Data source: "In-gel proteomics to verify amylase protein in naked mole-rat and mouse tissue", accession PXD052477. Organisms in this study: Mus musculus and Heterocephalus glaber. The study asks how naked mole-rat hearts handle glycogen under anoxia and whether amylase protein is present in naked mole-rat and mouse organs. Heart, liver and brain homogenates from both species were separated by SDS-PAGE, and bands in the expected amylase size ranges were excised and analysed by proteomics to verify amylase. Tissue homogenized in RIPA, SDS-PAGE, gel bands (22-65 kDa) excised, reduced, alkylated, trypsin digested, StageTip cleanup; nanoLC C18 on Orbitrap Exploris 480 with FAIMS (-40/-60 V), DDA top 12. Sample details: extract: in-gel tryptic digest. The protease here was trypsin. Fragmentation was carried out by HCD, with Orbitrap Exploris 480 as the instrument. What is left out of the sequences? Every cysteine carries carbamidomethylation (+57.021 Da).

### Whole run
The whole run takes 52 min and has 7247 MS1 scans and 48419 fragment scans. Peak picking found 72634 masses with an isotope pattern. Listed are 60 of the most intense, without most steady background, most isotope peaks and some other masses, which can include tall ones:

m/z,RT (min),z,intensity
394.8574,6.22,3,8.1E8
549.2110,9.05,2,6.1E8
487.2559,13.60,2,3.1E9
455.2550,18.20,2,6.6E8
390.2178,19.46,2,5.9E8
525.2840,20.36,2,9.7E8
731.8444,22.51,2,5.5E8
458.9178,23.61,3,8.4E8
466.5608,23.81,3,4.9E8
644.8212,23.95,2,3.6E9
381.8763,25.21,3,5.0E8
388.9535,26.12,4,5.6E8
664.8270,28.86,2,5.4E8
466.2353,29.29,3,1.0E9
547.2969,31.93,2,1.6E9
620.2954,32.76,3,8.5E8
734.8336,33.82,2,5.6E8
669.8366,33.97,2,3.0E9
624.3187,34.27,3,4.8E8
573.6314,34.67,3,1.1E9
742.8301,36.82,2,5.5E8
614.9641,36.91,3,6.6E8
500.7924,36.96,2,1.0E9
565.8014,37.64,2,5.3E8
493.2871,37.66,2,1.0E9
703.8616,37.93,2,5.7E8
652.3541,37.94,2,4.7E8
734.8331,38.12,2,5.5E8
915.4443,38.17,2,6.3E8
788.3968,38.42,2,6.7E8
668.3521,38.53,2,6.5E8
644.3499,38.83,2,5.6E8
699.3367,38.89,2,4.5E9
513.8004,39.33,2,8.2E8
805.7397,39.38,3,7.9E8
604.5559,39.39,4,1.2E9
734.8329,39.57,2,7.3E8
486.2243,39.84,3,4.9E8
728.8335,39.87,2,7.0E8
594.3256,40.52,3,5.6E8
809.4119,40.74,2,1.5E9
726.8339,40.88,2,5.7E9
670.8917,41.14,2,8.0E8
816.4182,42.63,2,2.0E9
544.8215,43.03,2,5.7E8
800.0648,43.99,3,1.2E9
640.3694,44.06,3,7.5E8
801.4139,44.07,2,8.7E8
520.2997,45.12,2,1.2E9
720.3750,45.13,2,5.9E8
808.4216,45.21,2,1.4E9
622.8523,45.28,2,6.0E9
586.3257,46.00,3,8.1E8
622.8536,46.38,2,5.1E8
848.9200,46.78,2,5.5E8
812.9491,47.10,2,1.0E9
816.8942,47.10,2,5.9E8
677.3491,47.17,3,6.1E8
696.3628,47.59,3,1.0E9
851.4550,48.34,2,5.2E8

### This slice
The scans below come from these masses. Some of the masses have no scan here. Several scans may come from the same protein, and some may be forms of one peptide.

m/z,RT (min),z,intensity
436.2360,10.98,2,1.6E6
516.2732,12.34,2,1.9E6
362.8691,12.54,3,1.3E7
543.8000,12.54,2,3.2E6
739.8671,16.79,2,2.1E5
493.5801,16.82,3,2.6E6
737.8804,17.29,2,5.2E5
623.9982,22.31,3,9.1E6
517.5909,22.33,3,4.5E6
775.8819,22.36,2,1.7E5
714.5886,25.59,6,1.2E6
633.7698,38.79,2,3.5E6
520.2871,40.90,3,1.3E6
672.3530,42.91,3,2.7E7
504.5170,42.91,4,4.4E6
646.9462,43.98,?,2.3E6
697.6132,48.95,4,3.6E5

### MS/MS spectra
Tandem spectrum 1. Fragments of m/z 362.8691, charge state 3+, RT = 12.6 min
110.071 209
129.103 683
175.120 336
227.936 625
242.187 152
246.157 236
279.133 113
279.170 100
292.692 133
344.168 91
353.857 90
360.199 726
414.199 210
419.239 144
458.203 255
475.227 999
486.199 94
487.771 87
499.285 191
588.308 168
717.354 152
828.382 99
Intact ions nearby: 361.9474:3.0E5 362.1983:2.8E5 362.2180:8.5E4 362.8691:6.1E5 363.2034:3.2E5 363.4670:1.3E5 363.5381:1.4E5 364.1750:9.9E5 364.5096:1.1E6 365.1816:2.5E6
Proposed sequence: LKQEIDNAR (almost certain, 99%)
Fragment matches:
110.071 209 ?
129.103 683 ?
175.120 336 y1
227.936 625 ?
242.187 152 b2
246.157 236 y2
279.133 113 ?
279.170 100 ?
292.692 133 ?
344.168 91 ?
353.857 90 ?
360.199 726 y3
414.199 210 int IDNA
419.239 144 ?
458.203 255 y4-NH3
475.227 999 y4
486.199 94 ?
487.771 87 ?
499.285 191 b4
588.308 168 y5
717.354 152 y6
828.382 99 y7-NH3

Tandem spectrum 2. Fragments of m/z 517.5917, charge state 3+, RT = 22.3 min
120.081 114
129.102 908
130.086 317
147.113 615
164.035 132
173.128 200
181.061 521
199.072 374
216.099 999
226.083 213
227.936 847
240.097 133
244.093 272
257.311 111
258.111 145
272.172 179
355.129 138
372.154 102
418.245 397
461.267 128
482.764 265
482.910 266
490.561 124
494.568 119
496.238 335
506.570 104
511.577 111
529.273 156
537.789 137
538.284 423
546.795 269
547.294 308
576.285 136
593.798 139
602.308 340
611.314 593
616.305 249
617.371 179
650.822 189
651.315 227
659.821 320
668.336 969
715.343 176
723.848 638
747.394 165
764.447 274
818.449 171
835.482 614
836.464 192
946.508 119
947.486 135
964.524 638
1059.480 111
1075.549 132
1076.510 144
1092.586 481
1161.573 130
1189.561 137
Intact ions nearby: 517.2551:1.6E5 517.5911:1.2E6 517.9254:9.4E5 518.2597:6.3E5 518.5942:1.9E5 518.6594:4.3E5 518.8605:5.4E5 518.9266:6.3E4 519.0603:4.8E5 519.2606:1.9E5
Proposed sequence: SQNEQEAFRSNLK (almost certain, 99%)
Fragment matches:
120.081 114 imm. F
129.102 908 y1-H2O
130.086 317 y1-NH3
147.113 615 y1
164.035 132 ?
173.128 200 ?
181.061 521 ?
199.072 374 b2-NH3
216.099 999 b2
226.083 213 int NE-H2O
227.936 847 ?
240.097 133 int EQ-H2O
244.093 272 int NE
257.311 111 ?
258.111 145 int EQ
272.172 179 ?
355.129 138 ?
372.154 102 int QNE
418.245 397 y7++
461.267 128 y4
482.764 265 y8++
482.910 266 ?
490.561 124 ?
494.568 119 ?
496.238 335 ?
506.570 104 ?
511.577 111 ?
529.273 156 ?
537.789 137 y9-H2O++
538.284 423 y9-NH3++
546.795 269 y9++
547.294 308 y9++ 13C
576.285 136 ?
593.798 139 ?
602.308 340 y10-H2O++
611.314 593 y10++
616.305 249 ?
617.371 179 y5
650.822 189 ?
651.315 227 ?
659.821 320 y11-NH3++
668.336 969 y11++
715.343 176 ?
723.848 638 y12-NH3++
747.394 165 ?
764.447 274 y6
818.449 171 y7-NH3
835.482 614 y7
836.464 192 ?
946.508 119 y8-H2O
947.486 135 y8-NH3
964.524 638 y8
1059.480 111 ?
1075.549 132 y9-NH3
1076.510 144 ?
1092.586 481 y9
1161.573 130 ?
1189.561 137 ?

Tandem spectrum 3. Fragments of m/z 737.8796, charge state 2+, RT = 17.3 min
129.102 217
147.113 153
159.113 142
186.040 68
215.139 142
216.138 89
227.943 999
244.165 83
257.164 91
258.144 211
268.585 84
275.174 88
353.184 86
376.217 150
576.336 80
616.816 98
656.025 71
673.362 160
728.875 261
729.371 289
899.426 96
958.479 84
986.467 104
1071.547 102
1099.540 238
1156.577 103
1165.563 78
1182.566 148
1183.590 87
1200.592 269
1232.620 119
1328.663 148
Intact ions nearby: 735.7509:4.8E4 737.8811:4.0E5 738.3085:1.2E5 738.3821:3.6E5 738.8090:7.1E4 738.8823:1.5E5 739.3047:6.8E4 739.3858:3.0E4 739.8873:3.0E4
Proposed sequence: ELQEQRDSLTQK (almost certain, 99%)
Fragment matches:
129.102 217 y1-H2O
147.113 153 y1
159.113 142 ?
186.040 68 ?
215.139 142 a2
216.138 89 ?
227.943 999 ?
244.165 83 ?
257.164 91 y2-H2O
258.144 211 y2-NH3
268.585 84 ?
275.174 88 y2
353.184 86 b3-H2O
376.217 150 y3
576.336 80 y5
616.816 98 y10++
656.025 71 ?
673.362 160 y11++
728.875 261 parent-H2O++
729.371 289 parent-NH3++
899.426 96 b7
958.479 84 y8-NH3
986.467 104 b8
1071.547 102 a9
1099.540 238 b9
1156.577 103 ?
1165.563 78 ?
1182.566 148 b10-H2O
1183.590 87 ?
1200.592 269 b10
1232.620 119 y10
1328.663 148 b11

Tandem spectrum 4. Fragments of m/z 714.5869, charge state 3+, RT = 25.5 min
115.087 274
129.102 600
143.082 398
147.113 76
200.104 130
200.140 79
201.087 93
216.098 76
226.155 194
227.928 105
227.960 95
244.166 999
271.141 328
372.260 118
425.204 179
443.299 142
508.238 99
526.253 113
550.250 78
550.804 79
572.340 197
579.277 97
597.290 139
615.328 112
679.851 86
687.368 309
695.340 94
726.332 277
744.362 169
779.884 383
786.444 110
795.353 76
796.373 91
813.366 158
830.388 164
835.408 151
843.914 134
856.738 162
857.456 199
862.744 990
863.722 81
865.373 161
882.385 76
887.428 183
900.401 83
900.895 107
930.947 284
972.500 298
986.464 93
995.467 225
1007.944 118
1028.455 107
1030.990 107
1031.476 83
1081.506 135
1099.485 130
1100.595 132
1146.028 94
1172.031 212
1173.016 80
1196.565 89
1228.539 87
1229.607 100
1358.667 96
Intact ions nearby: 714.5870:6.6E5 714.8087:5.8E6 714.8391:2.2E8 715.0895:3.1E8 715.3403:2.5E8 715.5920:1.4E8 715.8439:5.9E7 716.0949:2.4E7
Proposed sequence: not identified
Some peaks fit a peptide that may have been co-isolated: AAQPPTETAESSQAEEEKDAVDEAKPK/4 at m/z 714.84, with b2 = 143.08; y1 = 147.11; y2 = 244.17; b3 = 271.14; y3 = 372.26; y4 = 443.30; y5 = 572.34; y6 = 687.37; b7 = 695.34; y9 = 972.50; y10 = 1100.60

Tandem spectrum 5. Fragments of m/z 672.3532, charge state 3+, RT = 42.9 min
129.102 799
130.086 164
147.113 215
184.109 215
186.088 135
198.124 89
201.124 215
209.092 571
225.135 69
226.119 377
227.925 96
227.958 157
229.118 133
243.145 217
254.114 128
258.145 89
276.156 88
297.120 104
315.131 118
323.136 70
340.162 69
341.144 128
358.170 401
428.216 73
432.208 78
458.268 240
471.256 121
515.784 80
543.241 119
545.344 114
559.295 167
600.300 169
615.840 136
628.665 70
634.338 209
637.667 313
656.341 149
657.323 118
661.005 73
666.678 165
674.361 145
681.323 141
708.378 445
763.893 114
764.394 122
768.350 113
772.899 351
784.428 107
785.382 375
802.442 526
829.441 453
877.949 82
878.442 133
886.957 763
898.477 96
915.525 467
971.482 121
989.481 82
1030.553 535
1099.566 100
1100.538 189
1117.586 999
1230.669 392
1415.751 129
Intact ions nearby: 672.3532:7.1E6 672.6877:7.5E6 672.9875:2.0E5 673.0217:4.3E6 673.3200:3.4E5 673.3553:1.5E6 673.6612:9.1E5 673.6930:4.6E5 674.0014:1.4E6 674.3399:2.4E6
Proposed sequence: NKDLEGQLSDLEQRLEK (almost certain, 99%)
Fragment matches:
129.102 799 y1-H2O
130.086 164 y1-NH3
147.113 215 y1
184.109 215 ?
186.088 135 int GQ
198.124 89 ?
201.124 215 int LS
209.092 571 ?
225.135 69 b2-H2O
226.119 377 b2-NH3
227.925 96 ?
227.958 157 ?
229.118 133 int DL
243.145 217 b2
254.114 128 ?
258.145 89 y2-H2O
276.156 88 y2
297.120 104 int EGQ-H2O
315.131 118 int EGQ
323.136 70 ?
340.162 69 b3-H2O
341.144 128 b3-NH3
358.170 401 b3
428.216 73 int LEGQ
432.208 78 ?
458.268 240 y7++
471.256 121 b4
515.784 80 y8++
543.241 119 ?
545.344 114 y4
559.295 167 y9++
600.300 169 b5
615.840 136 y10++
628.665 70 ?
634.338 209 y16+++
637.667 313 ?
656.341 149 ?
657.323 118 b6
661.005 73 ?
666.678 165 parent-NH3+++
674.361 145 ?
681.323 141 ?
708.378 445 y12++
763.893 114 y13-H2O++
764.394 122 y13-NH3++
768.350 113 b7-NH3
772.899 351 y13++
784.428 107 y6-H2O
785.382 375 b7
802.442 526 y6
829.441 453 y14++
877.949 82 y15-H2O++
878.442 133 y15-NH3++
886.957 763 y15++
898.477 96 ?
915.525 467 y7
971.482 121 ?
989.481 82 ?
1030.553 535 y8
1099.566 100 y9-H2O
1100.538 189 ?
1117.586 999 y9
1230.669 392 y10
1415.751 129 y12

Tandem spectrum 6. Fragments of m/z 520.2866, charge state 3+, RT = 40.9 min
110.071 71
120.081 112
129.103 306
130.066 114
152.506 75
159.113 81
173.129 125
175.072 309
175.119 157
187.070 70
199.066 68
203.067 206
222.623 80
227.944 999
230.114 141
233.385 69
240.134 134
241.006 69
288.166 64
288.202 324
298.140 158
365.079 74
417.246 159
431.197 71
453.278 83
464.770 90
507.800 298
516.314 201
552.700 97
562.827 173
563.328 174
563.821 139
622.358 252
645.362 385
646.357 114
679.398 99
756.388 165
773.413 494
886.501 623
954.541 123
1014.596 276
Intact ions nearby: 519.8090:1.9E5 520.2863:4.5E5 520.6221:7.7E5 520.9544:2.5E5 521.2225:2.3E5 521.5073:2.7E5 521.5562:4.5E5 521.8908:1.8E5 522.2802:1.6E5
Proposed sequence: DSLTQKLQEVEIR (almost certain, 99%)
Fragment matches:
110.071 71 ?
120.081 112 ?
129.103 306 ?
130.066 114 ?
152.506 75 ?
159.113 81 ?
173.129 125 ?
175.072 309 a2
175.119 157 y1
187.070 70 ?
199.066 68 ?
203.067 206 b2
222.623 80 ?
227.944 999 ?
230.114 141 int TQ
233.385 69 ?
240.134 134 ?
241.006 69 ?
288.166 64 ?
288.202 324 y2
298.140 158 b3-H2O
365.079 74 ?
417.246 159 y3
431.197 71 ?
453.278 83 ?
464.770 90 ?
507.800 298 y8++
516.314 201 y4
552.700 97 ?
562.827 173 y9-H2O++
563.328 174 y9-H2O++ 13C
563.821 139 ?
622.358 252 y10++
645.362 385 y5
646.357 114 ?
679.398 99 ?
756.388 165 y6-NH3
773.413 494 y6
886.501 623 y7
954.541 123 ?
1014.596 276 y8

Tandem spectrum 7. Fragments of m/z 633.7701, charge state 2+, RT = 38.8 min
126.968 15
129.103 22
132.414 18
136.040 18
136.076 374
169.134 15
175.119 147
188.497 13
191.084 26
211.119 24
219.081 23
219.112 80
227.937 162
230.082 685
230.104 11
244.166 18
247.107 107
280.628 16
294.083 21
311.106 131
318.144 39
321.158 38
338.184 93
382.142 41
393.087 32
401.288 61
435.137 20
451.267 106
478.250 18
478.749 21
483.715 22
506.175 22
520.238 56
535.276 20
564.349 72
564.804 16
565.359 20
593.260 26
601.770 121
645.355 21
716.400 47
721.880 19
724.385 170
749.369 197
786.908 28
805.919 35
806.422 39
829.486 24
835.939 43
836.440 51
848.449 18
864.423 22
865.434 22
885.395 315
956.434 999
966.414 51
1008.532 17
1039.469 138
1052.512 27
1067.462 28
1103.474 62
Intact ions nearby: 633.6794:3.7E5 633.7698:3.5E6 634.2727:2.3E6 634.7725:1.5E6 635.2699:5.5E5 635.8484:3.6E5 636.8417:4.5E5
Proposed sequence: unknown

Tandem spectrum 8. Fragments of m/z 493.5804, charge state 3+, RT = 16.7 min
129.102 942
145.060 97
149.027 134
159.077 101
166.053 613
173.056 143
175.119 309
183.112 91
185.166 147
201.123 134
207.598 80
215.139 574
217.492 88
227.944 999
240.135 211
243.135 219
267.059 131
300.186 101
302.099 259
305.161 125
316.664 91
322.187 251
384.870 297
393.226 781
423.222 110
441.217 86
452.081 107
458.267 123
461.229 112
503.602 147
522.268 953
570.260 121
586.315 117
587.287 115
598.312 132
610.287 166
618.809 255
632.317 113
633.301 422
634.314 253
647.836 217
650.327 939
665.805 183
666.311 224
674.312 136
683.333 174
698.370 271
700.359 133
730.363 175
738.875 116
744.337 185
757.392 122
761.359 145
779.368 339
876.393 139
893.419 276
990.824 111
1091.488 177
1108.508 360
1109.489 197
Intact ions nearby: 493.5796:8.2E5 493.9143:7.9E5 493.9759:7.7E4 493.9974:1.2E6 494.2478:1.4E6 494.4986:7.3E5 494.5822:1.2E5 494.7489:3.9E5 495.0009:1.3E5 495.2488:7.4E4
Proposed sequence: LEKSQNEQEAFR (almost certain, 99%)
Fragment matches:
129.102 942 ?
145.060 97 ?
149.027 134 ?
159.077 101 ?
166.053 613 ?
173.056 143 ?
175.119 309 y1
183.112 91 ?
185.166 147 ?
201.123 134 ?
207.598 80 ?
215.139 574 a2
217.492 88 ?
227.944 999 ?
240.135 211 ?
243.135 219 b2
267.059 131 ?
300.186 101 ?
302.099 259 ?
305.161 125 y2-NH3
316.664 91 y5-H2O++
322.187 251 y2
384.870 297 ?
393.226 781 y3
423.222 110 ?
441.217 86 ?
452.081 107 ?
458.267 123 b4
461.229 112 ?
503.602 147 ?
522.268 953 y4
570.260 121 b10-H2O++
586.315 117 b5
587.287 115 ?
598.312 132 ?
610.287 166 y10-NH3++
618.809 255 y10++
632.317 113 y5-H2O
633.301 422 y5-NH3
634.314 253 ?
647.836 217 ?
650.327 939 y5
665.805 183 ?
666.311 224 ?
674.312 136 y11-H2O++
683.333 174 y11++
698.370 271 ?
700.359 133 b6
730.363 175 ?
738.875 116 ?
744.337 185 ?
757.392 122 ?
761.359 145 y6-H2O
779.368 339 y6
876.393 139 y7-NH3
893.419 276 y7
990.824 111 ?
1091.488 177 y9-NH3
1108.508 360 y9
1109.489 197 ?

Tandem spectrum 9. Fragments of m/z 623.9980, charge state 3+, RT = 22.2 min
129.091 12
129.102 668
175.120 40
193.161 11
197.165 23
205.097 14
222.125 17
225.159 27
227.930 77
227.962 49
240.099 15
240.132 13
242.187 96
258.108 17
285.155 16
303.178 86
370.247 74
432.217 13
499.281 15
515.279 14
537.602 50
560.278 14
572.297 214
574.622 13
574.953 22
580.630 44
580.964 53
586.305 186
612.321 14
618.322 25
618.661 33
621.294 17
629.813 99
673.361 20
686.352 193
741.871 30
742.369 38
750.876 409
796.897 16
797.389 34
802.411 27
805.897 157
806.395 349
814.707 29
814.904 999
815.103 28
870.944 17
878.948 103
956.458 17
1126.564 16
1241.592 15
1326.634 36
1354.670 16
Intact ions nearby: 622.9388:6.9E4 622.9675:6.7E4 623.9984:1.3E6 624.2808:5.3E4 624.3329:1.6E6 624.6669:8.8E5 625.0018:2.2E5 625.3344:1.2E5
Against scan 1, this peptide measures about 783.39 Da heavier. The peaks in common include scan 1's b2, b4 and y1.
Proposed sequence: LKQEIDNARELQEQR (almost certain, 99%)
Fragment matches:
129.091 12 ?
129.102 668 ?
175.120 40 y1
193.161 11 ?
197.165 23 ?
205.097 14 ?
222.125 17 ?
225.159 27 b2-NH3
227.930 77 ?
227.962 49 ?
240.099 15 int QE-H2O
240.132 13 ?
242.187 96 b2
258.108 17 int QE
285.155 16 ?
303.178 86 y2
370.247 74 b3
432.217 13 y3
499.281 15 b4
515.279 14 y8++
537.602 50 ?
560.278 14 y4
572.297 214 y9++
574.622 13 ?
574.953 22 ?
580.630 44 ?
580.964 53 ?
586.305 186 y14+++
612.321 14 ?
618.322 25 parent-NH3+++
618.661 33 parent-NH3+++ 13C
621.294 17 y10-NH3++
629.813 99 y10++
673.361 20 y5
686.352 193 y11++
741.871 30 y12-H2O++
742.369 38 y12-NH3++
750.876 409 y12++
796.897 16 ?
797.389 34 ?
802.411 27 y6
805.897 157 y13-H2O++
806.395 349 y13-NH3++
814.707 29 ?
814.904 999 y13++
815.103 28 ?
870.944 17 ?
878.948 103 y14++
956.458 17 ?
1126.564 16 y9-NH3
1241.592 15 y10-NH3
1326.634 36 ?
1354.670 16 y11-NH3

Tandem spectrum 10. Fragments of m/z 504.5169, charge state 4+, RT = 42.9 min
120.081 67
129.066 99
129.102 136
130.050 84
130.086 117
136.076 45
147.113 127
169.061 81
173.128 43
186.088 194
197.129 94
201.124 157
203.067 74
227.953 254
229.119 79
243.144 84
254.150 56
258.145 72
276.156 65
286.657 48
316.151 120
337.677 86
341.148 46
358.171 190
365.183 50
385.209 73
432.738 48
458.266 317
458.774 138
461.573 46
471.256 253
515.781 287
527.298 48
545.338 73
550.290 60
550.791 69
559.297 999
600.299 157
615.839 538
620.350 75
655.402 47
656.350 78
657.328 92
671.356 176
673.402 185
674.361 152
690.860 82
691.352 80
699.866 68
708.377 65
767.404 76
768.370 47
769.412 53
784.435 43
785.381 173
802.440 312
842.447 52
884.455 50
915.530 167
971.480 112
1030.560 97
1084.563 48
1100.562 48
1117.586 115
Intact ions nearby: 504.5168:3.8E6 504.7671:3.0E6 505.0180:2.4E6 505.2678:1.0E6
The same neutral mass as scan 5, in a different charge state and at about the same time. The peaks in common include that scan's y7, y7++, y8, y8++, y9, y9++, y10++ and y12++.
Proposed sequence: NKDLEGQLSDLEQRLEK (almost certain, 99%)
Fragment matches:
120.081 67 ?
129.066 99 ?
129.102 136 y1-H2O
130.050 84 ?
130.086 117 y1-NH3
136.076 45 ?
147.113 127 y1
169.061 81 ?
173.128 43 int LS-CO
186.088 194 int GQ
197.129 94 ?
201.124 157 int LS
203.067 74 int SD
227.953 254 ?
229.119 79 int DL
243.144 84 b2
254.150 56 ?
258.145 72 y2-H2O
276.156 65 y2
286.657 48 ?
316.151 120 int LSD
337.677 86 ?
341.148 46 b3-NH3
358.171 190 b3
365.183 50 ?
385.209 73 ?
432.738 48 ?
458.266 317 y7++
458.774 138 ?
461.573 46 ?
471.256 253 b4
515.781 287 y8++
527.298 48 int LEQR
545.338 73 y4
550.290 60 y9-H2O++
550.791 69 y9-H2O++ 13C
559.297 999 y9++
600.299 157 b5
615.839 538 y10++
620.350 75 ?
655.402 47 ?
656.350 78 ?
657.328 92 b6
671.356 176 y11-NH3++
673.402 185 y5
674.361 152 ?
690.860 82 ?
691.352 80 ?
699.866 68 y12-NH3++
708.377 65 y12++
767.404 76 ?
768.370 47 ?
769.412 53 ?
784.435 43 y6-H2O
785.381 173 b7
802.440 312 y6
842.447 52 ?
884.455 50 ?
915.530 167 y7
971.480 112 ?
1030.560 97 y8
1084.563 48 ?
1100.562 48 y9-NH3
1117.586 115 y9

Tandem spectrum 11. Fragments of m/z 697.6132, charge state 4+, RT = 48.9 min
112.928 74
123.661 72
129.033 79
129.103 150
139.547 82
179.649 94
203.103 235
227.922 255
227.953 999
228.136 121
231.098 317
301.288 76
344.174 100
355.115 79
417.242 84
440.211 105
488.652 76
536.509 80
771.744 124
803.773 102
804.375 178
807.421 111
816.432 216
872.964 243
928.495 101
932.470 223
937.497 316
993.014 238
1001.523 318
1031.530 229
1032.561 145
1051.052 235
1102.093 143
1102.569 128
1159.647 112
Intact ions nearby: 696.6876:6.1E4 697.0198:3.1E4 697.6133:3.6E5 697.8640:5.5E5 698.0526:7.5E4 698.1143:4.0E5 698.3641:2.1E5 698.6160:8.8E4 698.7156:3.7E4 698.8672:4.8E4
Proposed sequence: TELNQTVQELEETLKVKEEEIER (almost certain, 99%)
Fragment matches:
112.928 74 ?
123.661 72 ?
129.033 79 ?
129.103 150 ?
139.547 82 ?
179.649 94 ?
203.103 235 a2
227.922 255 ?
227.953 999 ?
228.136 121 int LN
231.098 317 b2
301.288 76 ?
344.174 100 ?
355.115 79 ?
417.242 84 y3
440.211 105 b4-H2O
488.652 76 ?
536.509 80 ?
771.744 124 ?
803.773 102 ?
804.375 178 y6
807.421 111 y13-H2O++
816.432 216 y13++
872.964 243 y14++
928.495 101 b16++
932.470 223 y7
937.497 316 y15++
993.014 238 y16-NH3++
1001.523 318 y16++
1031.530 229 y8
1032.561 145 ?
1051.052 235 y17++
1102.093 143 ?
1102.569 128 ?
1159.647 112 y9

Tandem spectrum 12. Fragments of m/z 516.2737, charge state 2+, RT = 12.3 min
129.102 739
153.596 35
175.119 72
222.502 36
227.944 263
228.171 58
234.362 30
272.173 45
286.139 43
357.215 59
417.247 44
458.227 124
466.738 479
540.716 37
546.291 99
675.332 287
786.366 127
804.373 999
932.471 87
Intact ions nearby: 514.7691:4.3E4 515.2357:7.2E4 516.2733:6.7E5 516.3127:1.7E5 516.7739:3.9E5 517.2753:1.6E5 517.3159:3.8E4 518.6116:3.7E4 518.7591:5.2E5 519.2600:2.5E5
Compared with scan 11, this peptide measures about 1755.89 Da lighter. Shared peaks include that scan's y3, y6 and y7.
Proposed sequence: VKEEEIER (almost certain, 99%)
Fragment matches:
129.102 739 ?
153.596 35 ?
175.119 72 y1
222.502 36 ?
227.944 263 ?
228.171 58 b2
234.362 30 ?
272.173 45 ?
286.139 43 ?
357.215 59 b3
417.247 44 y3
458.227 124 y7-NH3++
466.738 479 y7++
540.716 37 ?
546.291 99 y4
675.332 287 y5
786.366 127 y6-H2O
804.373 999 y6
932.471 87 y7

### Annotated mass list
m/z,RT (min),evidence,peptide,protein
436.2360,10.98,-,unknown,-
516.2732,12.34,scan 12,VKEEEIER,Homer1
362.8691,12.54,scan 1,LKQEIDNAR,Homer1
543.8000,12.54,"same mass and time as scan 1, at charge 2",LKQEIDNAR,Homer1
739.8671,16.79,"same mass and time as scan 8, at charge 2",LEKSQNEQEAFR,Homer1
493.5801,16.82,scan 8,LEKSQNEQEAFR,Homer1
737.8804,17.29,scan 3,ELQEQRDSLTQK,Homer1
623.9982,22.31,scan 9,LKQEIDNARELQEQR,Homer1
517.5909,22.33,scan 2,SQNEQEAFRSNLK,Homer1
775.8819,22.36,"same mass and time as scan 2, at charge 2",SQNEQEAFRSNLK,Homer1
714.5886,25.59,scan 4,unknown,-
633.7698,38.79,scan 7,unknown,-
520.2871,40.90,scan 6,DSLTQKLQEVEIR,Homer1
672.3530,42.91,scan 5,NKDLEGQLSDLEQRLEK,Homer1
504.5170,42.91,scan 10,NKDLEGQLSDLEQRLEK,Homer1
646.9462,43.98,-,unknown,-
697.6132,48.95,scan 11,TELNQTVQELEETLKVKEEEIER,Homer1

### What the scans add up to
- Scans 1, 2, 3, 5, 6, 8, 9, 10, 11 and 12: 9 peptides of Homer protein homolog 1 (Homer1, Q9Z2Y3, Mus musculus). These scans cover residues 259-339 of its 366 residues.